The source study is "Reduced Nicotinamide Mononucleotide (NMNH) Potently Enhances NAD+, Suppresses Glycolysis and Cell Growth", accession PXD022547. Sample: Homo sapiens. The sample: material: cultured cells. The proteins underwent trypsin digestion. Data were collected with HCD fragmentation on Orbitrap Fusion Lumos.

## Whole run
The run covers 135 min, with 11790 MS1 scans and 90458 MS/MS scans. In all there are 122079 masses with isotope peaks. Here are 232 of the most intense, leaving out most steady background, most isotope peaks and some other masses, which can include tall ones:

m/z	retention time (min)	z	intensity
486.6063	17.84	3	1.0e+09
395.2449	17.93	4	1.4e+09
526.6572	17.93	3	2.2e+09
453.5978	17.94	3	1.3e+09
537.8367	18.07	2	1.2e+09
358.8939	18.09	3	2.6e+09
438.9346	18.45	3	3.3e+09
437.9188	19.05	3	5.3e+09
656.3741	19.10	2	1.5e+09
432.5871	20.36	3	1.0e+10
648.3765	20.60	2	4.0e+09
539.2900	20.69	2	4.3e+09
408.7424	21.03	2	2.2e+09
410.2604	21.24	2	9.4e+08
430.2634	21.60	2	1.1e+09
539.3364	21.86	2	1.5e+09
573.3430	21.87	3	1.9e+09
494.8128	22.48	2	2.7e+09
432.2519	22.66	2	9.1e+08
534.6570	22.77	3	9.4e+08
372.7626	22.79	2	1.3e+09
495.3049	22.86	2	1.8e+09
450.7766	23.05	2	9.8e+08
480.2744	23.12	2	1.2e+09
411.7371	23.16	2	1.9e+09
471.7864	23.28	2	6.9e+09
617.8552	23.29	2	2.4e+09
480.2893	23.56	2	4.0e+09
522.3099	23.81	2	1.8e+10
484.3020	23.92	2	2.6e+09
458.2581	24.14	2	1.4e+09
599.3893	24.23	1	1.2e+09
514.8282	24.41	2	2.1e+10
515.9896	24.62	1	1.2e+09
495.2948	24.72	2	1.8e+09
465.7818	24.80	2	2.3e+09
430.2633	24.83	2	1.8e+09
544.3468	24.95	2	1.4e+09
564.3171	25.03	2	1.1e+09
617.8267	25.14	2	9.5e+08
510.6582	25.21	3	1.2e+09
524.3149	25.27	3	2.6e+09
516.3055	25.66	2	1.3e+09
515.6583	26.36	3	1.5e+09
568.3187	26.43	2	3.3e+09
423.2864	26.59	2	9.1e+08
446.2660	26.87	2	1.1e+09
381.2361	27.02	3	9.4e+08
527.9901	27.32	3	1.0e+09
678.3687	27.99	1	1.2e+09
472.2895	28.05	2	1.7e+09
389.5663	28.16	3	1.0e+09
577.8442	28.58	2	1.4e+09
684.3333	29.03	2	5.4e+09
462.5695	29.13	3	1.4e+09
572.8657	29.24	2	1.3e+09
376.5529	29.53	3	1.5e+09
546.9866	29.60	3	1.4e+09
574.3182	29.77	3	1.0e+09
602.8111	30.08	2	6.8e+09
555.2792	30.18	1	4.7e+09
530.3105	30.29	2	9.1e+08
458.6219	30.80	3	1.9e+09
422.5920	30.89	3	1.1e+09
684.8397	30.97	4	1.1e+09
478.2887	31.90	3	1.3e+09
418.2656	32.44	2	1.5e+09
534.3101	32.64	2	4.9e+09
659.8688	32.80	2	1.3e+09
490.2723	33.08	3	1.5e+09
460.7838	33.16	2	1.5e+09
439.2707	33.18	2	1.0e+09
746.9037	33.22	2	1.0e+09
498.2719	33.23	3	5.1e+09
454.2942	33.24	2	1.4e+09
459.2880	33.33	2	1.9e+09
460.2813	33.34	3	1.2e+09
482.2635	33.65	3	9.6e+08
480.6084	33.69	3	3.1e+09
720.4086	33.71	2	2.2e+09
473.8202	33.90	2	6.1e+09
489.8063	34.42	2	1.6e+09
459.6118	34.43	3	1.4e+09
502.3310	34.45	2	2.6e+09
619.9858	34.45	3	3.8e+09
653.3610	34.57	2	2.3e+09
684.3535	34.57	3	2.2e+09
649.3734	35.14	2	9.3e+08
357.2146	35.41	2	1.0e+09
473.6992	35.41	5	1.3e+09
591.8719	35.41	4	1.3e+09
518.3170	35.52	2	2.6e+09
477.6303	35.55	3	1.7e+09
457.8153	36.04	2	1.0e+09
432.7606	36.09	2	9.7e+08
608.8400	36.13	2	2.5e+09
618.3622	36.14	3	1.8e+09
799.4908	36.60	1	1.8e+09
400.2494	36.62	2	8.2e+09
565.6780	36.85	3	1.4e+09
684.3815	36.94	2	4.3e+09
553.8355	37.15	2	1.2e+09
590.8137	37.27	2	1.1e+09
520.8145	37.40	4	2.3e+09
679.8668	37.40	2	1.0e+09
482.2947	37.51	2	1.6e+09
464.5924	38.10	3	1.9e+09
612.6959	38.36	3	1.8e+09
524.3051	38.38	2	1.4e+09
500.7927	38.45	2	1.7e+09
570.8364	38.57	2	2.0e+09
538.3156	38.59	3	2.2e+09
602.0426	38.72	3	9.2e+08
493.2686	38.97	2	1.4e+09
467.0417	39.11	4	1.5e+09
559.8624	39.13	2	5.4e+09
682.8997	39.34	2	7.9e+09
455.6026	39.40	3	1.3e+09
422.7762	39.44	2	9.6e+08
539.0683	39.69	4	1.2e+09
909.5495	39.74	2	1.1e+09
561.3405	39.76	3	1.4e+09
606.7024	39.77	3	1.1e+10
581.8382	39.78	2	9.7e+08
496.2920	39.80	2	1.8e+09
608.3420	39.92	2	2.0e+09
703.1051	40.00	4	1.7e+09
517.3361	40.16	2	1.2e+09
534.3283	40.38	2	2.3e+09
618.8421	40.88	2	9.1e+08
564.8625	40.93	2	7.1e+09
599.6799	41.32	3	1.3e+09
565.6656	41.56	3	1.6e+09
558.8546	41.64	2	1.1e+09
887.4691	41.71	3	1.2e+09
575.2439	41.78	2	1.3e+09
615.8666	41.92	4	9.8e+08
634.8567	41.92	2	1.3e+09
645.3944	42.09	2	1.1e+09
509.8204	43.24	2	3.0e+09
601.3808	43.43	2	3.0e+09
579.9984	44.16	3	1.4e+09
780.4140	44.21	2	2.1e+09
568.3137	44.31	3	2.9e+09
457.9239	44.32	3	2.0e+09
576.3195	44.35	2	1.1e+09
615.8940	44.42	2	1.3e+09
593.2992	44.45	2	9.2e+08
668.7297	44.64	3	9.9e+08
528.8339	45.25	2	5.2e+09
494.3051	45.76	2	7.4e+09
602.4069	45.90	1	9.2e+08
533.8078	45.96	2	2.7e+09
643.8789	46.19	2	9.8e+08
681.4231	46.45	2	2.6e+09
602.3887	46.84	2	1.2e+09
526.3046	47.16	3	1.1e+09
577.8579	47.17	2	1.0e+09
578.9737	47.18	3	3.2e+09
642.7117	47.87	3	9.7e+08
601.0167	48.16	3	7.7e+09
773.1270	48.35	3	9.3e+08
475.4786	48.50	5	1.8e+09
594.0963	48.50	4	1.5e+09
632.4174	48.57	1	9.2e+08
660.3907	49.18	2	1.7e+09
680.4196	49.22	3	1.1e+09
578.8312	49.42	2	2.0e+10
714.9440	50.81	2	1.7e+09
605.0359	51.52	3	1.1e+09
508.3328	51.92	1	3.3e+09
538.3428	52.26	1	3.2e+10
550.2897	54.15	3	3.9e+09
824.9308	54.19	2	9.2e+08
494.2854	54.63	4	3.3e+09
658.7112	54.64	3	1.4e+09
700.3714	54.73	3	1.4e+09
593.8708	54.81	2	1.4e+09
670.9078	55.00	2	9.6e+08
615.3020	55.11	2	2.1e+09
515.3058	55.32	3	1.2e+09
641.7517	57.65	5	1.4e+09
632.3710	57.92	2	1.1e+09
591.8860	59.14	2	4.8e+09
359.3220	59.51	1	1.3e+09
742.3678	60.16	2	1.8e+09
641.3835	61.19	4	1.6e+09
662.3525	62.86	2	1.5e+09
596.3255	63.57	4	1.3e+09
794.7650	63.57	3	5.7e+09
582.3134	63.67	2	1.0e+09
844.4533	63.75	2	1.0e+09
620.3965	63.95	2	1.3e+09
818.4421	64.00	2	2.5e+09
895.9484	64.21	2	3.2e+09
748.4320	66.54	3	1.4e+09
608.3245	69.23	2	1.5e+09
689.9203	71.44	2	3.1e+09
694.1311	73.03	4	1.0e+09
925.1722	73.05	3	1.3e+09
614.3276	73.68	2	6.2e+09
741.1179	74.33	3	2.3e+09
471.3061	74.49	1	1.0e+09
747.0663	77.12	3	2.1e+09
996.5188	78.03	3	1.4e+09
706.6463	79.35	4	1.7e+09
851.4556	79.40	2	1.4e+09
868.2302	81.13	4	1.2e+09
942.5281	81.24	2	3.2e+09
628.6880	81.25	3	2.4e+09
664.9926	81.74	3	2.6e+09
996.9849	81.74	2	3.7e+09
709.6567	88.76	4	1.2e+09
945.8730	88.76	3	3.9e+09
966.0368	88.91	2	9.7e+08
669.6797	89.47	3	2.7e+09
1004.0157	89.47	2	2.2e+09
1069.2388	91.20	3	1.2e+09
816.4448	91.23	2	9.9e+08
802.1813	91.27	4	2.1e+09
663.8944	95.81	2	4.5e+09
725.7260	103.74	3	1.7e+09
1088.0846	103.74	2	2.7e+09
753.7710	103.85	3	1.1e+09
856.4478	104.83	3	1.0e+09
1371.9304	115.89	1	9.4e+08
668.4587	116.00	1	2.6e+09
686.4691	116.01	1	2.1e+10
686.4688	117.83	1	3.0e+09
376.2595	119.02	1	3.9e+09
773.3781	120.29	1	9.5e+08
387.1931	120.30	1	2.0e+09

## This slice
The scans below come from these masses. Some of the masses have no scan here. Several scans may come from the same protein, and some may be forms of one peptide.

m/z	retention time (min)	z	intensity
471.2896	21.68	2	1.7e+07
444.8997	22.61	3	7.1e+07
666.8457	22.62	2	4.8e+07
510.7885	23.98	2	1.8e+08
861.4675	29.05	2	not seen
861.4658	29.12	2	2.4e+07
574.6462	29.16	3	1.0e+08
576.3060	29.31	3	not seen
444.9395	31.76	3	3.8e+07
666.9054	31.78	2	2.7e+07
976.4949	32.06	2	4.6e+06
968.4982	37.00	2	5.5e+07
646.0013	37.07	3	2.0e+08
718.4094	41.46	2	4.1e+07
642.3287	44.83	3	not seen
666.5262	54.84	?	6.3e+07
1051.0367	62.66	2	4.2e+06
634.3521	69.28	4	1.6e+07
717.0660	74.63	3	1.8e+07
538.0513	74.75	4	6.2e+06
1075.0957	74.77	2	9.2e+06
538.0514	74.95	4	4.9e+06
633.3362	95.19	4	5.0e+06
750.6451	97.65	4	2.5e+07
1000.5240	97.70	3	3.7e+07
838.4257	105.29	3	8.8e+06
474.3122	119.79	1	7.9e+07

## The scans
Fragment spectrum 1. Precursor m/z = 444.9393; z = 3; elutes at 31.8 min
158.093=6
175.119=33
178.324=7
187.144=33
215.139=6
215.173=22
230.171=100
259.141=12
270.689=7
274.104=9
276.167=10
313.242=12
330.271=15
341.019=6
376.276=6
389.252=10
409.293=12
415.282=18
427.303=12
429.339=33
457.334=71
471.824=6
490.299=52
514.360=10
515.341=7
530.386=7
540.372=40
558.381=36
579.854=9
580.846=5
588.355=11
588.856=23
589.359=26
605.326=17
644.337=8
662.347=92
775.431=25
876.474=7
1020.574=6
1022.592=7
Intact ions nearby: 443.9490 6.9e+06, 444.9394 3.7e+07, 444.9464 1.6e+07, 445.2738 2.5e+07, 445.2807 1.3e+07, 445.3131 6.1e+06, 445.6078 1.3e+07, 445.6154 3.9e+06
Interpreted peaks: 158.093: y1-NH3+ | 175.119: y1+ | 187.144: internal-TL-CO | 215.139: internal-TL | 230.171: intact tag | 259.141: y2-NH3+ | 270.689: b3-H2O++ | 274.104: internal-GDT | 276.167: y2+ | 330.271: a1+ | 389.252: y3+ | 429.339: a2+ | 457.334: b2+ | 490.299: y4+ | 530.386: a3+ | 540.372: b3-H2O+ | 558.381: b3+ | 579.854: b9++ | 605.326: y5+ | 644.337: y6-H2O+ | 662.347: y6+ | 775.431: y7+ | 876.474: y8+
What it could be: {"K[TMT6plex]VTLGDTLTR": 0.95, "[TMT6plex]-KVTLGDTLTR": 0.05}
The fragments leave the site open.
Source protein: Apoptotic chromatin condensation inducer in the nucleus (ACIN1, Q9UKV3)

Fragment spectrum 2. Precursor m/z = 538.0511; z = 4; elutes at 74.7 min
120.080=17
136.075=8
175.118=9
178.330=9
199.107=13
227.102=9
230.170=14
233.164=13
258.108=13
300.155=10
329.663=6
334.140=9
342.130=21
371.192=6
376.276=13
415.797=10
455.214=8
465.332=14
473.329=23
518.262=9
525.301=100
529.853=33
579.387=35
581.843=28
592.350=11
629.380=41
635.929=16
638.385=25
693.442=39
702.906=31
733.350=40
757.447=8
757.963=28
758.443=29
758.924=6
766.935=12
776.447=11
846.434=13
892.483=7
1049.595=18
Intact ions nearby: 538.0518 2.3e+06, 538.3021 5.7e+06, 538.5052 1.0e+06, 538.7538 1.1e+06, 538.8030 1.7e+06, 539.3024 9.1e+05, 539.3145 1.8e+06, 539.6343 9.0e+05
Interpreted peaks: 120.080: imm(F) | 136.075: imm(Y) | 175.118: y1+ | 230.170: intact tag | 233.164: a2+ | 258.108: internal-QE | 334.140: internal-FAD | 371.192: internal-QEL | 518.262: b5+ | 525.301: y6++ | 581.843: y7++ | 629.380: y8-H2O++ | 638.385: y8++ | 702.906: y9++ | 766.935: y10++ | 1049.595: y6+
What it could be: {"LFADAVQELLPQYK[TMT6plex]ER": 0.90}
Source protein: DNA replication licensing factor MCM7 (MCM7, P33993)

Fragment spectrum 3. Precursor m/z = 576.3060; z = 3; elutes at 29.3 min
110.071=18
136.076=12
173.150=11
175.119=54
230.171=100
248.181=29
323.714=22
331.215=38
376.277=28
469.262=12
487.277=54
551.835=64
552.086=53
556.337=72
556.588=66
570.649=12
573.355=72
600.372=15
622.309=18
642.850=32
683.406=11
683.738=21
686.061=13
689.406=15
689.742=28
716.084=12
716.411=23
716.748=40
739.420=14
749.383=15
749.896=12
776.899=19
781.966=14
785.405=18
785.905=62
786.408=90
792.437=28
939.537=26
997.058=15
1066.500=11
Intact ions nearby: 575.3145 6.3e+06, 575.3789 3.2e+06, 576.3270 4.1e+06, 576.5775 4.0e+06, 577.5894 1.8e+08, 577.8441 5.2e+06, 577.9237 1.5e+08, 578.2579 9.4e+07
Interpreted peaks: 175.119: y1+ | 230.171: intact tag | 331.215: y3++ | 622.309: b4+ | 776.899: b10++ | 1066.500: b8+
What it could be: {"[TMT6plex]-SMSSVTEDK[TMT6plex]ER": 0.90}
Source protein: Krev interaction trapped protein 1 (KRIT1, O00522)

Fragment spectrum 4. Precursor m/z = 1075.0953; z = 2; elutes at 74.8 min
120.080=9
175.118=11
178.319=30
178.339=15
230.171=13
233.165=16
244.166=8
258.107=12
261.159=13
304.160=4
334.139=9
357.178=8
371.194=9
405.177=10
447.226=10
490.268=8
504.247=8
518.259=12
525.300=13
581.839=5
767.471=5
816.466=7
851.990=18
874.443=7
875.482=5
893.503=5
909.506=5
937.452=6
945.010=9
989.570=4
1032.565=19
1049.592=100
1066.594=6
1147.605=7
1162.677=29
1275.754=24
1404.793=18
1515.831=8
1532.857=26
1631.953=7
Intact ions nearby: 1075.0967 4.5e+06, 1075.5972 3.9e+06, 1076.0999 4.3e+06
Same neutral mass as scan 2, in a different charge state and at about the same time. Recurring here: scan 2's b5+, y1+ and y6+.
Interpreted peaks: 120.080: imm(F) | 175.118: y1+ | 230.171: intact tag | 233.165: a2+ | 258.107: internal-QE | 261.159: b2+ | 304.160: y2+ | 334.139: internal-FAD | 357.178: internal-VQE | 371.194: internal-QEL | 405.177: internal-FADA | 447.226: b4+ | 490.268: a5+ | 518.259: b5+ | 816.466: y11++ | 851.990: y12++ | 874.443: b8+ | 875.482: internal-PQYK[TMT6plex]E | 909.506: y13++ | 945.010: y14++ | 1032.565: y6-NH3+ | 1049.592: y6+ | 1066.594: precursor-NH3++ | 1162.677: y7+ | 1275.754: y8+ | 1404.793: y9+ | 1515.831: y10-NH3+ | 1532.857: y10+ | 1631.953: y11+
What it could be: {"LFADAVQELLPQYK[TMT6plex]ER": 0.99}
Source protein: DNA replication licensing factor MCM7 (MCM7, P33993)

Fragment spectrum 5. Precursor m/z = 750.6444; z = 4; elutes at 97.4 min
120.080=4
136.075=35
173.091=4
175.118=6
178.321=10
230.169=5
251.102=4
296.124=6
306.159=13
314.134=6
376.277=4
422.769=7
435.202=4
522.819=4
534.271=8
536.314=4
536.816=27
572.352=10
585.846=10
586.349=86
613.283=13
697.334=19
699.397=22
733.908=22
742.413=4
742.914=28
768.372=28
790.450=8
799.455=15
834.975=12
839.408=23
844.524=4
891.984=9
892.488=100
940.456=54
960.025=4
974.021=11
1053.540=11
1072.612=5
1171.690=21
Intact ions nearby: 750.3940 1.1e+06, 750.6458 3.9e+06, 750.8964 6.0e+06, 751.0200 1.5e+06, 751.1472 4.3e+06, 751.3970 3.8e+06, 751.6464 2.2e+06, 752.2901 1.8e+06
Interpreted peaks: 136.075: imm(Y) | 173.091: internal-TA | 175.118: y1+ | 230.169: intact tag | 296.124: internal-PES-H2O | 306.159: y2+ | 314.134: internal-PES | 422.769: b3++ | 435.202: y3+ | 534.271: y4+ | 536.816: b5++ | 586.349: b6++ | 613.283: internal-PESLAD | 697.334: y5+ | 699.397: b8++ | 733.908: b9-H2O++ | 742.914: b9++ | 768.372: y6+ | 790.450: b10-H2O++ | 799.455: b10++ | 834.975: b11++ | 839.408: y7+ | 844.524: b3+ | 892.488: b12++ | 940.456: y8+ | 974.021: b13++ | 1053.540: y9+ | 1171.690: b6+
What it could be: {"[TMT6plex]-EK[TMT6plex]QPMVPESLADYITAAYVEMR": 0.99}
Source protein: DNA replication licensing factor MCM7 (MCM7, P33993)

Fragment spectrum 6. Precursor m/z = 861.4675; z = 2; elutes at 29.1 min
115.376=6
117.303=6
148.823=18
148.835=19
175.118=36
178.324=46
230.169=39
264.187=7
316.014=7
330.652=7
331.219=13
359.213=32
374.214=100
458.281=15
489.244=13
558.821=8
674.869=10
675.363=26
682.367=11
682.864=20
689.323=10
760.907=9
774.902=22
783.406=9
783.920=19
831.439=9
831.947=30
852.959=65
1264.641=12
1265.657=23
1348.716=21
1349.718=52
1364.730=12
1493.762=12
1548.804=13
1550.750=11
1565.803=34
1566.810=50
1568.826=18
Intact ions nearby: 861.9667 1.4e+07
Interpreted peaks: 175.118: y1+ | 230.169: intact tag | 331.219: a1+ | 359.213: b1+ | 374.214: y3+ | 458.281: b2+ | 489.244: y4+ | 674.869: b8++ | 682.367: y10++ | 689.323: y6+ | 852.959: precursor-NH3++ | 1264.641: y9+ | 1348.716: b8+
What it could be: {"[TMT6plex]-EVSMK[TMT6plex]AEDAQR": 0.98}
Source protein: Protein XRP2 (RP2, O75695)

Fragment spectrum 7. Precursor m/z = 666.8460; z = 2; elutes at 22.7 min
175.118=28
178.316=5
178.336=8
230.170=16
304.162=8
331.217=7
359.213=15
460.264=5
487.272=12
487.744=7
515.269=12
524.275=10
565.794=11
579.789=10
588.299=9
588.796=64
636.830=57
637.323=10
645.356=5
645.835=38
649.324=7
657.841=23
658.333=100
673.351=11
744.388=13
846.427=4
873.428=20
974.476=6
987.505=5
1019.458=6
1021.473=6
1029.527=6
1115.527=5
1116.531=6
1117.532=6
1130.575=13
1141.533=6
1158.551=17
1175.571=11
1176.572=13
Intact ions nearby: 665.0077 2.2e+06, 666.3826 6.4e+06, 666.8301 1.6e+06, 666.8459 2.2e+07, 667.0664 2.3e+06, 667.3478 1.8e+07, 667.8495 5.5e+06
Interpreted peaks: 175.118: y1+ | 230.170: intact tag | 304.162: y2+ | 331.217: a1+ | 359.213: b1+ | 460.264: y3+ | 487.272: b2+ | 487.744: y7++ | 515.269: b6++ | 579.789: b7++ | 645.356: a3+ | 657.841: precursor-H2O++ | 658.333: precursor-NH3++ | 673.351: b3+ | 744.388: b4+ | 846.427: y6+ | 873.428: b5+ | 974.476: y7+ | 1029.527: b6+ | 1141.533: b7-NH3+
What it could be: {"[TMT6plex]-EQWAERER": 0.99}
Source protein: Apoptotic chromatin condensation inducer in the nucleus (ACIN1, Q9UKV3)

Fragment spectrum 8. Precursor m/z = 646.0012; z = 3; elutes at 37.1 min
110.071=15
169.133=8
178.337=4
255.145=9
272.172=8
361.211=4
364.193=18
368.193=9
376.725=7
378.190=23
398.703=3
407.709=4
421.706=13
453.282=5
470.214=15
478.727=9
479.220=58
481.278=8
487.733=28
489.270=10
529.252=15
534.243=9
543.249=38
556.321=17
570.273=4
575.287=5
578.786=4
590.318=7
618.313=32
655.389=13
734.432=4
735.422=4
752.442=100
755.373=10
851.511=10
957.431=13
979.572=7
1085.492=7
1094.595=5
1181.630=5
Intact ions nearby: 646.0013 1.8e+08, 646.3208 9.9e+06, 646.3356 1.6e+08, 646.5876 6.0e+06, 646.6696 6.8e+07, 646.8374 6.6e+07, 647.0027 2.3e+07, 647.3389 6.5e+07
Interpreted peaks: 110.071: imm(H) | 255.145: y2-NH3+ | 272.172: y2+ | 361.211: b1+ | 368.193: internal-PVGN | 376.725: y7++ | 378.190: b4++ | 421.706: b5++ | 470.214: b6-H2O++ | 479.220: b6++ | 481.278: internal-PVGNI | 489.270: b2+ | 534.243: b7-H2O++ | 543.249: b7++ | 556.321: y5+ | 590.318: a3+ | 618.313: b3+ | 655.389: y6+ | 735.422: y7-NH3+ | 752.442: y7+ | 755.373: b4+ | 851.511: y8+ | 957.431: b6+ | 979.572: y9+ | 1085.492: b7+ | 1094.595: y10+ | 1181.630: y11+
What it could be: {"[TMT6plex]-MQEHSDQVPVGNIPR": 0.99}
Source protein: DNA replication licensing factor MCM7 (MCM7, P33993)

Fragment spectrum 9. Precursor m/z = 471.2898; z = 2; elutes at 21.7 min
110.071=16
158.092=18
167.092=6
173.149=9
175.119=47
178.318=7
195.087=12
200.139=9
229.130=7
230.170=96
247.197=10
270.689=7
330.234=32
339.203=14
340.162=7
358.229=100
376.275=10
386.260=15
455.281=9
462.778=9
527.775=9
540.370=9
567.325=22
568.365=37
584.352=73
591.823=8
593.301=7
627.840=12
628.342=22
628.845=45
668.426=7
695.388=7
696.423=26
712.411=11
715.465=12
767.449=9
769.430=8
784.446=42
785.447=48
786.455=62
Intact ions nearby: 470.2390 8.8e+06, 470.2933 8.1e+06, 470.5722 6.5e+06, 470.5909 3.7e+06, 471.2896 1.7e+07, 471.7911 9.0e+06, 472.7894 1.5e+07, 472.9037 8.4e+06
Interpreted peaks: 158.092: y1-NH3+ | 175.119: y1+ | 229.130: y2-NH3+ | 230.170: intact tag | 330.234: a2+ | 339.203: internal-PLQ | 358.229: b2+ | 455.281: b3+ | 462.778: precursor-NH3++ | 540.370: a4+ | 567.325: y5-NH3+ | 568.365: b4+ | 584.352: y5+ | 668.426: a5+ | 696.423: b5+
What it could be: {"[TMT6plex]-AGPLQAR": 0.95}
Source protein: Defensin alpha 4 (DEFA4, P12838)

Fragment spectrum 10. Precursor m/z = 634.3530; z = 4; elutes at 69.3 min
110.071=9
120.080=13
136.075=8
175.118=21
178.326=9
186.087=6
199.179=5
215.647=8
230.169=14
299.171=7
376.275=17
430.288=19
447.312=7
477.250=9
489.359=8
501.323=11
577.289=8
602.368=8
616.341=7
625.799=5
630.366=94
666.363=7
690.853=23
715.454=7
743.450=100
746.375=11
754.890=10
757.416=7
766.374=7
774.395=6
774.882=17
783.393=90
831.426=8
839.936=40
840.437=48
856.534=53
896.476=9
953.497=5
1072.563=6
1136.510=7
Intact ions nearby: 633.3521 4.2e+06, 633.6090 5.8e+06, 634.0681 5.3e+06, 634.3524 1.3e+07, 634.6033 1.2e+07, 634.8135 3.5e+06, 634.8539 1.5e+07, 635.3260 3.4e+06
Interpreted peaks: 110.071: imm(H) | 175.118: y1+ | 186.087: internal-GQ | 215.647: y3++ | 230.169: intact tag | 299.171: internal-LGQ | 430.288: b2+ | 477.250: y8++ | 501.323: b3+ | 577.289: y10++ | 602.368: a4+ | 625.799: y11-NH3++ | 630.366: b4+ | 690.853: y12++ | 715.454: a5+ | 743.450: b5+ | 746.375: y13-NH3++ | 774.395: y14-H2O++ | 774.882: y14-NH3++ | 783.393: y14++ | 831.426: y15-NH3++ | 839.936: y15++ | 840.437: y15++ 13C | 856.534: b6+ | 896.476: y16++ | 953.497: y8+
What it could be: {"[TMT6plex]-LSAELLLGQLNAEHAEADVRR": 0.99}
Source protein: TGF-beta-activated kinase 1 and MAP3K7-binding protein 1 (TAB1, Q15750)

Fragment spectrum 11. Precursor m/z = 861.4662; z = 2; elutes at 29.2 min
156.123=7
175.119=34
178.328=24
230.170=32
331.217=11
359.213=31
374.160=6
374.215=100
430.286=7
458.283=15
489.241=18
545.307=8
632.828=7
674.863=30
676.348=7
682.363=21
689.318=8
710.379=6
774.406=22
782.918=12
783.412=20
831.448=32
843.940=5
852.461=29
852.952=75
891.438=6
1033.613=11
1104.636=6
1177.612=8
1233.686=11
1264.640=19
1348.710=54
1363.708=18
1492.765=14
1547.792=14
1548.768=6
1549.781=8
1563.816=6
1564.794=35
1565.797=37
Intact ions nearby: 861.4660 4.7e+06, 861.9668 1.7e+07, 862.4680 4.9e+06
Same precursor as scan 6 and at about the same time. The peaks in common include that scan's b8+, b8++, y1+, y3+, y4+, y6+, y9+ and y10++.
Interpreted peaks: 175.119: y1+ | 230.170: intact tag | 331.217: a1+ | 359.213: b1+ | 374.215: y3+ | 430.286: a2+ | 458.283: b2+ | 489.241: y4+ | 545.307: b3+ | 632.828: y9++ | 674.863: b8++ | 676.348: b4+ | 682.363: y10++ | 689.318: y6+ | 710.379: b9++ | 774.406: b10++ | 852.461: precursor-H2O++ | 852.952: precursor-NH3++ | 1033.613: b5+ | 1104.636: b6+ | 1177.612: y8+ | 1233.686: b7+ | 1264.640: y9+ | 1348.710: b8+ | 1363.708: y10+ | 1547.792: b10+
What it could be: {"[TMT6plex]-EVSMK[TMT6plex]AEDAQR": 0.99}
Source protein: Protein XRP2 (RP2, O75695)

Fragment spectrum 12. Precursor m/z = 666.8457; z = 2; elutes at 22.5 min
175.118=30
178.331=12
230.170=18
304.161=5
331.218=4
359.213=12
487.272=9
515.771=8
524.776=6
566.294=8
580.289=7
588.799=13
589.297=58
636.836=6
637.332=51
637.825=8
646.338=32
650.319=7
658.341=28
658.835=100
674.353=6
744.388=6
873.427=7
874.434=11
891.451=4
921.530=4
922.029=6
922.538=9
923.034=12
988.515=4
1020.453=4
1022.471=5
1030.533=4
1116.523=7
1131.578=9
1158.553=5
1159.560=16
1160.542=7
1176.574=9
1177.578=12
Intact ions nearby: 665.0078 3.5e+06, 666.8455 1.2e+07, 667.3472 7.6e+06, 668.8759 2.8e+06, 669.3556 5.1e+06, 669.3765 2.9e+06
The same precursor as scan 7 and at about the same time. Recurring here: that scan's b1+, b2+, b4+, b5+, y1+ and y2+.
Interpreted peaks: 175.118: y1+ | 230.170: intact tag | 304.161: y2+ | 331.218: a1+ | 359.213: b1+ | 487.272: b2+ | 589.297: y4+ | 658.341: precursor-NH3++ | 744.388: b4+ | 873.427: b5+ | 1158.553: b7+
What it could be: {"[TMT6plex]-EQWAERER": 0.98}
Source protein: Apoptotic chromatin condensation inducer in the nucleus (ACIN1, Q9UKV3)

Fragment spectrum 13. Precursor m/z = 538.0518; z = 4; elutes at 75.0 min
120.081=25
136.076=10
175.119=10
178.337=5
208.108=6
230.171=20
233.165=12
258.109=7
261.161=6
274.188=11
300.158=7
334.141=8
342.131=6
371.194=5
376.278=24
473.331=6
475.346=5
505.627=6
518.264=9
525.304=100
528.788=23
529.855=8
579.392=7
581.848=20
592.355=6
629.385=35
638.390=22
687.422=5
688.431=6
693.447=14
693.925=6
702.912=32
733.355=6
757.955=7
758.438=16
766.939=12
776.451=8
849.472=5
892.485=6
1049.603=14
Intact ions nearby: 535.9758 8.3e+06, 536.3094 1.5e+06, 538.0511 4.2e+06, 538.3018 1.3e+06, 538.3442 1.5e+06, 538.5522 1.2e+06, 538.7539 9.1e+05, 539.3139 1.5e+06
Same neutral mass as scan 4, at another charge and at about the same time. The peaks in common include that scan's b2+, b5+, y1+ and y6+.
Interpreted peaks: 120.081: imm(F) | 136.076: imm(Y) | 175.119: y1+ | 230.171: intact tag | 233.165: a2+ | 258.109: internal-QE | 261.161: b2+ | 334.141: internal-FAD | 371.194: internal-QEL | 518.264: b5+ | 525.304: y6++ | 581.848: y7++ | 629.385: y8-H2O++ | 638.390: y8++ | 702.912: y9++ | 758.438: y10-NH3++ | 766.939: y10++ | 1049.603: y6+
What it could be: {"LFADAVQELLPQYK[TMT6plex]ER": 0.99}
Source protein: DNA replication licensing factor MCM7 (MCM7, P33993)

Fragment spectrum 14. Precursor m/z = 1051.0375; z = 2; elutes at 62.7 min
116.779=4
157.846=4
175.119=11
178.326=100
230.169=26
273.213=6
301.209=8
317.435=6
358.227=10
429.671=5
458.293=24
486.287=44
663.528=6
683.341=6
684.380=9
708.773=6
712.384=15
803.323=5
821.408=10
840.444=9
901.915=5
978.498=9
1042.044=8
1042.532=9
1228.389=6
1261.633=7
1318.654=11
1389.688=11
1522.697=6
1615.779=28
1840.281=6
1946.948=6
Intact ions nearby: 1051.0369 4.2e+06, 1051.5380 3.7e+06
Interpreted peaks: 175.119: y1+ | 230.169: intact tag | 273.213: a1+ | 301.209: b1+ | 358.227: b2+ | 458.293: a3+ | 486.287: b3+ | 712.384: b5+ | 840.444: b7+ | 978.498: y9+ | 1042.044: precursor-H2O++ | 1042.532: precursor-NH3++ | 1261.633: y11+ | 1318.654: y12+ | 1389.688: y13+ | 1615.779: y15+
What it could be: {"[TMT6plex]-AGQPEAGPWSC[Carbamidomethyl]SGVILSR": 0.90}
Source protein: Peroxisomal leader peptide-processing protease (TYSND1, Q2T9J0)

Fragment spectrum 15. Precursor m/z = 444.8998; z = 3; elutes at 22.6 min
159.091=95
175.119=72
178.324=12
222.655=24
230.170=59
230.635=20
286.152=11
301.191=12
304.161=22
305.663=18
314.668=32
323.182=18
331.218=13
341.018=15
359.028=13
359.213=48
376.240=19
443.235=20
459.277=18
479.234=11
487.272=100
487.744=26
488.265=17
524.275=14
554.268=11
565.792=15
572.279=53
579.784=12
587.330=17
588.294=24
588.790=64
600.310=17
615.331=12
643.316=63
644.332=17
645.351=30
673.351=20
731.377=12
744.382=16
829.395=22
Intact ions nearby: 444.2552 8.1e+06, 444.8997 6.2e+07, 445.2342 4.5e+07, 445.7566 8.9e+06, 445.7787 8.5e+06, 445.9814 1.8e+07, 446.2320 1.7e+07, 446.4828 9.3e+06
Same neutral mass as scan 7, in a different charge state and at about the same time. Recurring here: that scan's b1+, b2+, b3+, b4+, b7++, y1+, y2+ and y7++.
Interpreted peaks: 159.091: imm(W) | 175.119: y1+ | 230.170: intact tag | 230.635: y3++ | 286.152: y2-H2O+ | 304.161: y2+ | 331.218: a1+ | 359.213: b1+ | 443.235: y3-NH3+ | 459.277: a2+ | 479.234: y7-NH3++ | 487.272: b2+ | 487.744: y7++ | 572.279: y4-NH3+ | 579.784: b7++ | 643.316: y5-NH3+ | 645.351: a3+ | 673.351: b3+ | 744.382: b4+ | 829.395: y6-NH3+
What it could be: {"[TMT6plex]-EQWAERER": 0.99}
Source protein: Apoptotic chromatin condensation inducer in the nucleus (ACIN1, Q9UKV3)

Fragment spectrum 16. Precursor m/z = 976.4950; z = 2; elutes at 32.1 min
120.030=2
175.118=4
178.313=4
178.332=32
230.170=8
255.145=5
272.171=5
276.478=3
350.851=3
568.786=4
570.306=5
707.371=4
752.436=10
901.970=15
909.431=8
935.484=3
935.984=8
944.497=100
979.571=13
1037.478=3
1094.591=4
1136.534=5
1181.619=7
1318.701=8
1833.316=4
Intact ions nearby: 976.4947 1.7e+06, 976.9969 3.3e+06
Compared with scan 8, this peptide measures about 15.99 Da heavier. The peaks in common include scan 8's y2+, y7+, y9+, y10+ and y11+.
Interpreted peaks: 175.118: y1+ | 230.170: intact tag | 255.145: y2-NH3+ | 272.171: y2+ | 570.306: b3-CH4SO+ | 752.436: y7+ | 944.497: precursor-CH4SO++ | 979.571: y9+ | 1037.478: b7-CH4SO+ | 1094.591: y10+ | 1181.619: y11+ | 1318.701: y12+
What it could be: {"[TMT6plex]-M[Oxidation]QEHSDQVPVGNIPR": 0.99}
Source protein: DNA replication licensing factor MCM7 (MCM7, P33993)

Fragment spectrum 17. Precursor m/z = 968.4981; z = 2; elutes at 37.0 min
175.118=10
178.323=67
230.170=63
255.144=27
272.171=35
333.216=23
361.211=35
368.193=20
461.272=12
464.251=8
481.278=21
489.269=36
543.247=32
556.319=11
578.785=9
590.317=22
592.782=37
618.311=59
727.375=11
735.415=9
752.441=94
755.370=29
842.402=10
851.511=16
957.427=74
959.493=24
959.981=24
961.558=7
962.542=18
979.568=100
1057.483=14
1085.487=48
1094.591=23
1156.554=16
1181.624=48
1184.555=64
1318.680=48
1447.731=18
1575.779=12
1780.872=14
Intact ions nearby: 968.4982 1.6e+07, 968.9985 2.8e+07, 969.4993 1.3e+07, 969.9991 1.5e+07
The same neutral mass as scan 8, at another charge and at about the same time. Recurring here: that scan's b7++, y2+, y5+, y7+, y8+, y9+, y10+ and y11+.
Interpreted peaks: 175.118: y1+ | 230.170: intact tag | 255.144: y2-NH3+ | 272.171: y2+ | 333.216: a1+ | 361.211: b1+ | 368.193: internal-PVGN | 461.272: a2+ | 481.278: internal-PVGNI | 489.269: b2+ | 543.247: b7++ | 556.319: y5+ | 590.317: a3+ | 592.782: b8++ | 618.311: b3+ | 727.375: a4+ | 735.415: y7-NH3+ | 752.441: y7+ | 755.370: b4+ | 842.402: b5+ | 851.511: y8+ | 957.427: b6+ | 959.493: precursor-H2O++ | 959.981: precursor-NH3++ | 962.542: y9-NH3+ | 979.568: y9+ | 1085.487: b7+ | 1094.591: y10+ | 1156.554: a8+ | 1181.624: y11+ | 1184.555: b8+ | 1318.680: y12+ | 1447.731: y13+ | 1575.779: y14+
What it could be: {"[TMT6plex]-MQEHSDQVPVGNIPR": 0.99}
Source protein: DNA replication licensing factor MCM7 (MCM7, P33993)

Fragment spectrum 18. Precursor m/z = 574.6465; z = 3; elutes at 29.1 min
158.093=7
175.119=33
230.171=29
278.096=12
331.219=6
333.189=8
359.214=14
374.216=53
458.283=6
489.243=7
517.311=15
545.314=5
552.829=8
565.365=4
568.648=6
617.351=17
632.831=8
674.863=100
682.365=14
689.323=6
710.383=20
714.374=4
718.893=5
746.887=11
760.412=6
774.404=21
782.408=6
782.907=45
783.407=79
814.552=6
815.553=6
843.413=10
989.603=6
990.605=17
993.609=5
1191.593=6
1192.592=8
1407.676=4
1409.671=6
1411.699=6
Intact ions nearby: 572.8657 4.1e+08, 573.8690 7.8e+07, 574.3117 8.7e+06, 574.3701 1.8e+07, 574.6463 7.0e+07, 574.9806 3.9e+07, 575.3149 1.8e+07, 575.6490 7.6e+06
Same neutral mass as scan 11, in a different charge state and at about the same time. Shared peaks include that scan's b8++, b9++, y1+, y3+, y4+, y6+, y9++ and y10++.
Interpreted peaks: 158.093: y1-NH3+ | 175.119: y1+ | 230.171: intact tag | 331.219: a1+ | 359.214: b1+ | 374.216: y3+ | 458.283: b2+ | 489.243: y4+ | 517.311: b5++ | 545.314: b3+ | 552.829: b6++ | 568.648: precursor-H2O+++ | 617.351: b7++ | 632.831: y9++ | 674.863: b8++ | 682.365: y10++ | 689.323: y6+ | 710.383: b9++
What it could be: {"[TMT6plex]-EVSMK[TMT6plex]AEDAQR": 0.99}
Source protein: Protein XRP2 (RP2, O75695)

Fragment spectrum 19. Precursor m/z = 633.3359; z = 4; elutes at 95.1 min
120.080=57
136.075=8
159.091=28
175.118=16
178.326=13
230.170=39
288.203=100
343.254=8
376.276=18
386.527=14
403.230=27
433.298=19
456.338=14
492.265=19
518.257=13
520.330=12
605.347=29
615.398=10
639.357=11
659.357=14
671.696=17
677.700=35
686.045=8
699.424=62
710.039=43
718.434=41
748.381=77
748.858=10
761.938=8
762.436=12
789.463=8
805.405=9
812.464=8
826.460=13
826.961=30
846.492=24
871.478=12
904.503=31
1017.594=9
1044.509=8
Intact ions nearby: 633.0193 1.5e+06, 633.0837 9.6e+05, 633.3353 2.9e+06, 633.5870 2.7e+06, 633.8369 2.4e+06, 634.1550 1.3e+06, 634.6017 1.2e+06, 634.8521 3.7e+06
Interpreted peaks: 120.080: imm(F) | 159.091: imm(W) | 175.118: y1+ | 230.170: intact tag | 288.203: y2+ | 386.527: y9+++ | 403.230: y3+ | 492.265: b2+ | 518.257: y4+ | 605.347: b3+ | 671.696: b14+++ | 710.039: b15+++ | 718.434: b4+ | 748.381: b16+++ | 748.858: y12-NH3++ | 805.405: y13-NH3++ | 871.478: b12++ | 1017.594: b6+
What it could be: {"[TMT6plex]-FDLLWLIQDRPDRDN[Deamidated]DLR": 0.98}
Source protein: DNA replication licensing factor MCM7 (MCM7, P33993)

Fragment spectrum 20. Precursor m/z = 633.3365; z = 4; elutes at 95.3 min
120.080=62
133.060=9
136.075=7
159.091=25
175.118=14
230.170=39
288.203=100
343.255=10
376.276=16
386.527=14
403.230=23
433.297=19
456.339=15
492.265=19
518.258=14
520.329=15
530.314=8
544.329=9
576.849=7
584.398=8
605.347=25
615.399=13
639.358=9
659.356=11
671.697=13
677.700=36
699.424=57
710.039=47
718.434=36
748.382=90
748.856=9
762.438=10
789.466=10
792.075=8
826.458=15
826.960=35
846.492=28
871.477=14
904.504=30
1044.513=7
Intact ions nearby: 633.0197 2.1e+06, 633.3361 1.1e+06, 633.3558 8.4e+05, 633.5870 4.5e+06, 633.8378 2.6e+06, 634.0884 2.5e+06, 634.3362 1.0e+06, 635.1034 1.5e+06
The same precursor as scan 19 and at about the same time. The peaks in common include that scan's b14+++, b15+++, b16+++, y1+, y2+, y3+, y4+ and y9+++.
Interpreted peaks: 120.080: imm(F) | 159.091: imm(W) | 175.118: y1+ | 230.170: intact tag | 288.203: y2+ | 386.527: y9+++ | 403.230: y3+ | 492.265: b2+ | 518.258: y4+ | 605.347: b3+ | 671.697: b14+++ | 710.039: b15+++ | 718.434: b4+ | 748.382: b16+++ | 748.856: y12-NH3++ | 871.477: b12++
What it could be: {"[TMT6plex]-FDLLWLIQDRPDRDN[Deamidated]DLR": 0.98}
Source protein: DNA replication licensing factor MCM7 (MCM7, P33993)

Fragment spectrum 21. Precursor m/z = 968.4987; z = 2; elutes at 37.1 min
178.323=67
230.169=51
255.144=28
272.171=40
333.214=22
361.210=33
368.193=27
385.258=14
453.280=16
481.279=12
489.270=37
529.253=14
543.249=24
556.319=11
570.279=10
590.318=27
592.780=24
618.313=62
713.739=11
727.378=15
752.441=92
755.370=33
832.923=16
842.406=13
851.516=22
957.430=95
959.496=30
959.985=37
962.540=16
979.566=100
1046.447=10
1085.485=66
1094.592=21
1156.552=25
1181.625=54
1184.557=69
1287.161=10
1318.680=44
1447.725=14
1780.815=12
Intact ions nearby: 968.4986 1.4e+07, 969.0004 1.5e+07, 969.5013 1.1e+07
The same neutral mass as scan 8, in a different charge state and at about the same time. The peaks in common include that scan's b7++, y2+, y5+, y7+, y8+, y9+, y10+ and y11+.
Interpreted peaks: 230.169: intact tag | 255.144: y2-NH3+ | 272.171: y2+ | 333.214: a1+ | 361.210: b1+ | 368.193: internal-PVGN | 385.258: y3+ | 481.279: internal-PVGNI | 489.270: b2+ | 543.249: b7++ | 556.319: y5+ | 590.318: a3+ | 592.780: b8++ | 618.313: b3+ | 727.378: a4+ | 752.441: y7+ | 755.370: b4+ | 832.923: b13++ | 842.406: b5+ | 851.516: y8+ | 957.430: b6+ | 959.496: precursor-H2O++ | 959.985: precursor-NH3++ | 962.540: y9-NH3+ | 979.566: y9+ | 1085.485: b7+ | 1094.592: y10+ | 1181.625: y11+ | 1184.557: b8+ | 1318.680: y12+ | 1447.725: y13+
What it could be: {"[TMT6plex]-MQEHSDQVPVGNIPR": 0.99}
Source protein: DNA replication licensing factor MCM7 (MCM7, P33993)

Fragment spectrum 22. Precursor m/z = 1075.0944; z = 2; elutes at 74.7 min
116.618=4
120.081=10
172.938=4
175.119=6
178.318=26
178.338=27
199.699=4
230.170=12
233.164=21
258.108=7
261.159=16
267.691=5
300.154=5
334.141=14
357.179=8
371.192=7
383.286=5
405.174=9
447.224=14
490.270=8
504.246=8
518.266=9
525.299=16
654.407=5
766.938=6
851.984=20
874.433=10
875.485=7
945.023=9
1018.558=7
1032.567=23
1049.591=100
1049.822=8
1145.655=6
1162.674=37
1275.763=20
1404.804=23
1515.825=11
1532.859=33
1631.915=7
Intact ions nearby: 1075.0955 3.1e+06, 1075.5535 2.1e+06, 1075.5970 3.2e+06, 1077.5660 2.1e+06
The same neutral mass as scan 2, in a different charge state and at about the same time. Shared peaks include scan 2's b5+, y1+, y6+ and y10++.
Interpreted peaks: 120.081: imm(F) | 175.119: y1+ | 230.170: intact tag | 233.164: a2+ | 258.108: internal-QE | 261.159: b2+ | 334.141: internal-FAD | 357.179: internal-VQE | 371.192: internal-QEL | 405.174: internal-FADA | 447.224: b4+ | 490.270: a5+ | 518.266: b5+ | 766.938: y10++ | 851.984: y12++ | 874.433: b8+ | 875.485: internal-PQYK[TMT6plex]E | 945.023: y14++ | 1018.558: y15++ | 1032.567: y6-NH3+ | 1049.591: y6+ | 1145.655: y7-NH3+ | 1162.674: y7+ | 1275.763: y8+ | 1404.804: y9+ | 1515.825: y10-NH3+ | 1532.859: y10+ | 1631.915: y11+
What it could be: {"LFADAVQELLPQYK[TMT6plex]ER": 0.99}
Source protein: DNA replication licensing factor MCM7 (MCM7, P33993)

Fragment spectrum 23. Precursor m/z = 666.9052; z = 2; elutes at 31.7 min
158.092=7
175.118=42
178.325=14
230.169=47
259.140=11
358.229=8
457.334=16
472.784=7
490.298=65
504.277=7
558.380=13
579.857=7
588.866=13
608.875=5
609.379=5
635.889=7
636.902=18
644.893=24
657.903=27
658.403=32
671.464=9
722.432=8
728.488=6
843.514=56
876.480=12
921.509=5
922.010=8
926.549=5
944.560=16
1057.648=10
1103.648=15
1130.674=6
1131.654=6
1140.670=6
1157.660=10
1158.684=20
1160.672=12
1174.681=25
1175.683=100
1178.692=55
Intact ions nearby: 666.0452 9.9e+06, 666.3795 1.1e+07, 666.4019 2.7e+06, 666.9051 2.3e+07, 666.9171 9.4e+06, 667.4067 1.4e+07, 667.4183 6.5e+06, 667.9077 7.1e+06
The same neutral mass as scan 1, in a different charge state and at about the same time. A modification may sit on another residue here, which would move the fragments between the two sites. The peaks in common include that scan's b2+, b3+, b9++, y1+, y4+ and y8+.
Interpreted peaks: 158.092: y1-NH3+ | 175.118: y1+ | 230.169: intact tag | 259.140: y2-NH3+ | 457.334: b2+ | 472.784: b7++ | 490.298: y4+ | 558.380: b3+ | 579.857: b9++ | 657.903: precursor-H2O++ | 658.403: precursor-H2O++ 13C | 671.464: b4+ | 728.488: b5+ | 843.514: b6+ | 876.480: y8+ | 926.549: b7-H2O+ | 944.560: b7+ | 1057.648: b8+ | 1140.670: b9-H2O+ | 1158.684: b9+
What it could be: {"[TMT6plex]-KVTLGDTLTR": 0.55, "K[TMT6plex]VTLGDTLTR": 0.40}
The fragments leave the site open.
Source protein: Apoptotic chromatin condensation inducer in the nucleus (ACIN1, Q9UKV3)

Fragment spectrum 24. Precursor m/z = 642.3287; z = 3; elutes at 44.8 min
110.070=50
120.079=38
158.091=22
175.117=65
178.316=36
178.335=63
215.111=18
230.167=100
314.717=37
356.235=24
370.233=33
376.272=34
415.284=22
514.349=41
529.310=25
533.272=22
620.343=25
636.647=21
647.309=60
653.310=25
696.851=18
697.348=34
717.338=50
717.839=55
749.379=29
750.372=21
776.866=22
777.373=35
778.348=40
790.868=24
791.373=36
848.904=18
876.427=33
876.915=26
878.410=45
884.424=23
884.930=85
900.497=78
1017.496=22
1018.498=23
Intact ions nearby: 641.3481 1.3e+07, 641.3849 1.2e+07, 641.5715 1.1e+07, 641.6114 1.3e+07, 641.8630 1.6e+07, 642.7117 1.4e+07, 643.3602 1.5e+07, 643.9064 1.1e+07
Interpreted peaks: 120.079: imm(F) | 158.091: y1-NH3+ | 175.117: y1+ | 215.111: y2-NH3+ | 230.167: intact tag | 533.272: b3+ | 620.343: y5+ | 636.647: precursor-NH3+++ | 647.309: b4+ | 653.310: b9++ | 696.851: y11++ | 717.338: b10++ | 717.839: b10++ 13C | 749.379: y6+ | 778.348: b5+ | 790.868: b11++ | 791.373: b11++ 13C | 878.410: y7+ | 1017.496: y8-NH3+ | 1018.498: y8-NH3+ 13C
What it could be: {"[TMT6plex]-SSENMIREEQFLGR": 0.99}
Source protein: Phospholipase D1 (PLD1, Q13393)

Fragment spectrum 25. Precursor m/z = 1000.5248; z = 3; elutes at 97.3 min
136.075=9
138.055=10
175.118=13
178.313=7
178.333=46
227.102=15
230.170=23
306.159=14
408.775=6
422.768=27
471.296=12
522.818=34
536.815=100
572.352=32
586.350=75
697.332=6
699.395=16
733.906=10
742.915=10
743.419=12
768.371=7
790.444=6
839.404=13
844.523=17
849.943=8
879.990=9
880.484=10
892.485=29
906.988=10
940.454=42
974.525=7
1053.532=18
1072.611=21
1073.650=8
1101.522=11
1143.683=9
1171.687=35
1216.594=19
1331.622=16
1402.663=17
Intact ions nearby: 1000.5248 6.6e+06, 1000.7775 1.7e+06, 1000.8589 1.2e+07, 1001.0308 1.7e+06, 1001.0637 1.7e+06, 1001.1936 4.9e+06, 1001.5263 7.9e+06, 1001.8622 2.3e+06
The same neutral mass as scan 5, in a different charge state and at about the same time. Recurring here: that scan's b12++, y1+, y2+, y5+, y6+, y7+, y8+ and y9+.
Interpreted peaks: 136.075: imm(Y) | 175.118: y1+ | 227.102: internal-PE | 230.170: intact tag | 306.159: y2+ | 422.768: b3++ | 471.296: b4++ | 536.815: b5++ | 586.350: b6++ | 697.332: y5+ | 699.395: b8++ | 733.906: b9-H2O++ | 742.915: b9++ | 743.419: b9++ 13C | 768.371: y6+ | 790.444: b10-H2O++ | 839.404: y7+ | 844.523: b3+ | 892.485: b12++ | 940.454: y8+ | 1053.532: y9+ | 1072.611: b5+ | 1171.687: b6+ | 1216.594: y10+ | 1331.622: y11+ | 1402.663: y12+
What it could be: {"[TMT6plex]-EK[TMT6plex]QPMVPESLADYITAAYVEMR": 0.99}
Source protein: DNA replication licensing factor MCM7 (MCM7, P33993)

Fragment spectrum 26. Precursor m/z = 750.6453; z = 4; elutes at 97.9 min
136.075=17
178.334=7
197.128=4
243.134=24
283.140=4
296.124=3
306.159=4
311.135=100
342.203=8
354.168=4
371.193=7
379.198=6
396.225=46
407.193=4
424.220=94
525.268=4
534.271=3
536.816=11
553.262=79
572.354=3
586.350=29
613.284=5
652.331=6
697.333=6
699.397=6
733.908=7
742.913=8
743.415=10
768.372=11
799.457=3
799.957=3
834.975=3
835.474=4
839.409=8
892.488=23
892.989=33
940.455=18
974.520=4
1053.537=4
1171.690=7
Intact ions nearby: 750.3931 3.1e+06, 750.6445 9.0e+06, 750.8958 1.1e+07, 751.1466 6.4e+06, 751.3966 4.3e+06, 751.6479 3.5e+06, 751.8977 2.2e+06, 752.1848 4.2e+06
The same neutral mass as scan 25, at another charge. Recurring here: that scan's b9++, b12++, y2+, y5+, y6+, y7+, y8+ and y9+.
Interpreted peaks: 136.075: imm(Y) | 306.159: y2+ | 407.193: internal-TAAY | 534.271: y4+ | 536.816: b5++ | 586.350: b6++ | 613.284: internal-PESLAD | 697.333: y5+ | 699.397: b8++ | 733.908: b9-H2O++ | 742.913: b9++ | 743.415: b9++ 13C | 768.372: y6+ | 799.457: b10++ | 799.957: b10++ 13C | 834.975: b11++ | 835.474: b11++ 13C | 839.409: y7+ | 892.488: b12++ | 892.989: b12++ 13C | 940.455: y8+ | 1053.537: y9+ | 1171.690: b6+
What it could be: {"[TMT6plex]-EK[TMT6plex]QPMVPESLADYITAAYVEMR": 0.99}
Source protein: DNA replication licensing factor MCM7 (MCM7, P33993)

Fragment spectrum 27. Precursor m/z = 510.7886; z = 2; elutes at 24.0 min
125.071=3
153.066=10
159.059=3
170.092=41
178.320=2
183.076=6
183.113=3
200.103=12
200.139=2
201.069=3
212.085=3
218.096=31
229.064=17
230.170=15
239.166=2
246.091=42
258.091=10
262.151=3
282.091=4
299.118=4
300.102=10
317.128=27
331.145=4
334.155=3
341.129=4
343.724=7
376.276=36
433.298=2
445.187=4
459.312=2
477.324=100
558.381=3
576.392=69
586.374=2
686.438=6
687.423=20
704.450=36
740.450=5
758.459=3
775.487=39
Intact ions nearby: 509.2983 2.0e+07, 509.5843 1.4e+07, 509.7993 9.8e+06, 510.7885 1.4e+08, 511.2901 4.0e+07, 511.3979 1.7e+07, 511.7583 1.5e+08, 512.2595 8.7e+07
Interpreted peaks: 200.103: internal-AQ | 218.096: a2+ | 229.064: b2-NH3+ | 230.170: intact tag | 246.091: b2+ | 299.118: b3-H2O+ | 300.102: b3-NH3+ | 317.128: b3+ | 331.145: internal-MAQ | 343.724: y4-H2O++ | 376.276: y1+ | 445.187: b4+ | 459.312: y2-H2O+ | 477.324: y2+ | 558.381: y3-H2O+ | 576.392: y3+ | 686.438: y4-H2O+ | 687.423: y4-NH3+ | 704.450: y4+ | 758.459: y5-NH3+ | 775.487: y5+
What it could be: {"NMAQVTK[TMT6plex]": 0.99}
Source protein: Charged multivesicular body protein 1a (CHMP1A, Q9HD42)

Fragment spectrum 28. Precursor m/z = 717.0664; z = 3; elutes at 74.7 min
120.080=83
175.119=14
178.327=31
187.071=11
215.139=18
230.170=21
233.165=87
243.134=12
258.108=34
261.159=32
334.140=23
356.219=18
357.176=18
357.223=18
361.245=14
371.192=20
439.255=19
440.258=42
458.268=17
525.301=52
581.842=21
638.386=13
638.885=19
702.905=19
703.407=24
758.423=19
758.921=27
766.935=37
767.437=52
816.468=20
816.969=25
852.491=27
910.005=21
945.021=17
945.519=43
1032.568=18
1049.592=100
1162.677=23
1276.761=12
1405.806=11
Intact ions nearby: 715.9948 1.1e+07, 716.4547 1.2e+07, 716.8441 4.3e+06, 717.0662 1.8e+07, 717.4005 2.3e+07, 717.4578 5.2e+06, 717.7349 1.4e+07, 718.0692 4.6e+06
Same neutral mass as scan 13, at another charge and at about the same time. The peaks in common include scan 13's b2+, y1+, y6+, y6++, y7++, y8++, y9++ and y10++.
Interpreted peaks: 120.080: imm(F) | 175.119: y1+ | 187.071: internal-AD | 215.139: internal-EL-CO | 230.170: intact tag | 233.165: a2+ | 243.134: internal-EL | 258.108: internal-QE | 261.159: b2+ | 334.140: internal-FAD | 356.219: internal-ELL | 357.176: internal-VQE | 371.192: internal-QEL | 525.301: y6++ | 581.842: y7++ | 638.386: y8++ | 638.885: y8++ 13C | 702.905: y9++ | 703.407: y9++ 13C | 758.423: y10-NH3++ | 758.921: y10-NH3++ 13C | 766.935: y10++ | 767.437: y10++ 13C | 816.468: y11++ | 816.969: y11++ 13C | 945.021: y14++ | 1032.568: y6-NH3+ | 1049.592: y6+ | 1162.677: y7+
What it could be: {"LFADAVQELLPQYK[TMT6plex]ER": 0.99}
Source protein: DNA replication licensing factor MCM7 (MCM7, P33993)

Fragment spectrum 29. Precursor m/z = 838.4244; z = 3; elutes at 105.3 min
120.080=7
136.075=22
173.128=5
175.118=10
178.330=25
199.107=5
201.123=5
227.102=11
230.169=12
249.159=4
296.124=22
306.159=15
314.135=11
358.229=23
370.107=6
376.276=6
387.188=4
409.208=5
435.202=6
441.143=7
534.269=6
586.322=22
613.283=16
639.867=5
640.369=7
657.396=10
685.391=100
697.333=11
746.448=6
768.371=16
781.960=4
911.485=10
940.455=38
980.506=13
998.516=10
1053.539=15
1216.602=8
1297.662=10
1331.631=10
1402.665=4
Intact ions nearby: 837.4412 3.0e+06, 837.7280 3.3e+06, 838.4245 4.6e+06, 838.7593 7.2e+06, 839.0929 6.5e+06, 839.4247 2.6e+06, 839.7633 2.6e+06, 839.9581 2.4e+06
Relative to scan 5, the neutral mass is about 486.30 Da lighter. Shared peaks include that scan's y1+, y2+, y3+, y4+, y5+, y6+, y8+ and y9+. Moved by the same mass: scan 5's b3+ to 358.229 (b1+ here), b6+ to 685.391 (b4+ here).
Interpreted peaks: 136.075: imm(Y) | 173.128: internal-SL-CO | 175.118: y1+ | 199.107: internal-PE-CO | 201.123: internal-SL | 227.102: internal-PE | 230.169: intact tag | 296.124: internal-PES-H2O | 306.159: y2+ | 314.135: internal-PES | 358.229: b1+ | 387.188: internal-SLAD | 435.202: y3+ | 534.269: y4+ | 586.322: b3+ | 613.283: internal-PESLAD | 657.396: a4+ | 685.391: b4+ | 697.333: y5+ | 768.371: y6+ | 911.485: b6+ | 940.455: y8+ | 980.506: b7-H2O+ | 998.516: b7+ | 1053.539: y9+ | 1216.602: y10+ | 1297.662: b10+ | 1331.631: y11+ | 1402.665: y12+
What it could be: {"[TMT6plex]-QPMVPESLADYITAAYVEMR": 0.99}
Source protein: DNA replication licensing factor MCM7 (MCM7, P33993)

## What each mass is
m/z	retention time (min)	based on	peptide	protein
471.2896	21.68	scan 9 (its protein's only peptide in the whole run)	[TMT6plex]-AGPLQAR	DEFA4 (rests on one peptide)
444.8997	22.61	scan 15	[TMT6plex]-EQWAERER	ACIN1
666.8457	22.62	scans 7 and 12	[TMT6plex]-EQWAERER	ACIN1
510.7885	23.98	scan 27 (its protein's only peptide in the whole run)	NMAQVTK[TMT6plex]	CHMP1A (rests on one peptide)
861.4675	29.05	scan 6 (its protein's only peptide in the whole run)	[TMT6plex]-EVSMK[TMT6plex]AEDAQR	RP2 (rests on one peptide)
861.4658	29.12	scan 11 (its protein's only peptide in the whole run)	[TMT6plex]-EVSMK[TMT6plex]AEDAQR	RP2 (rests on one peptide)
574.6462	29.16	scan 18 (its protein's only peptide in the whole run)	[TMT6plex]-EVSMK[TMT6plex]AEDAQR	RP2 (rests on one peptide)
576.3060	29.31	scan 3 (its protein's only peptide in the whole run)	[TMT6plex]-SMSSVTEDK[TMT6plex]ER	KRIT1 (rests on one peptide)
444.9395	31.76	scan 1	K[TMT6plex]VTLGDTLTR (site uncertain)	ACIN1
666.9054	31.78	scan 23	[TMT6plex]-KVTLGDTLTR (site uncertain)	ACIN1
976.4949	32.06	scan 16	[TMT6plex]-M[Oxidation]QEHSDQVPVGNIPR	MCM7
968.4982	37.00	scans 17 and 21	[TMT6plex]-MQEHSDQVPVGNIPR	MCM7
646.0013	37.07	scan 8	[TMT6plex]-MQEHSDQVPVGNIPR	MCM7
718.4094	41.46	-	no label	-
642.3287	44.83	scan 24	[TMT6plex]-SSENMIREEQFLGR	PLD1
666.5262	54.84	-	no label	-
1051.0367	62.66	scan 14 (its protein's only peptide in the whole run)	[TMT6plex]-AGQPEAGPWSC[Carbamidomethyl]SGVILSR	TYSND1 (rests on one peptide)
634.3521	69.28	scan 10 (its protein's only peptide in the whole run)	[TMT6plex]-LSAELLLGQLNAEHAEADVRR	TAB1 (rests on one peptide)
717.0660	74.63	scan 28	LFADAVQELLPQYK[TMT6plex]ER	MCM7
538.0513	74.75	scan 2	LFADAVQELLPQYK[TMT6plex]ER	MCM7
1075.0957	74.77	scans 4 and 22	LFADAVQELLPQYK[TMT6plex]ER	MCM7
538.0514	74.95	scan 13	LFADAVQELLPQYK[TMT6plex]ER	MCM7
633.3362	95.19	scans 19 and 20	[TMT6plex]-FDLLWLIQDRPDRDN[Deamidated]DLR	MCM7
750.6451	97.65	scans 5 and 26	[TMT6plex]-EK[TMT6plex]QPMVPESLADYITAAYVEMR	MCM7
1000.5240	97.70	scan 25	[TMT6plex]-EK[TMT6plex]QPMVPESLADYITAAYVEMR	MCM7
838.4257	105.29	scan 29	[TMT6plex]-QPMVPESLADYITAAYVEMR	MCM7
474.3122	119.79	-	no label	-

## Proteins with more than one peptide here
- Scans 1, 7, 12, 15 and 23: 2 peptides of Apoptotic chromatin condensation inducer in the nucleus (ACIN1, Q9UKV3). These scans cover residues 970-979 and 1144-1151 of its 1341 residues.
- Scans 2, 4, 5, 8, 13, 16, 17, 19, 20, 21, 22, 25, 26, 28 and 29: 5 peptides of DNA replication licensing factor MCM7 (MCM7, P33993). These scans cover residues 76-91, 237-251, 515-532 and 568-589 of its 719 residues.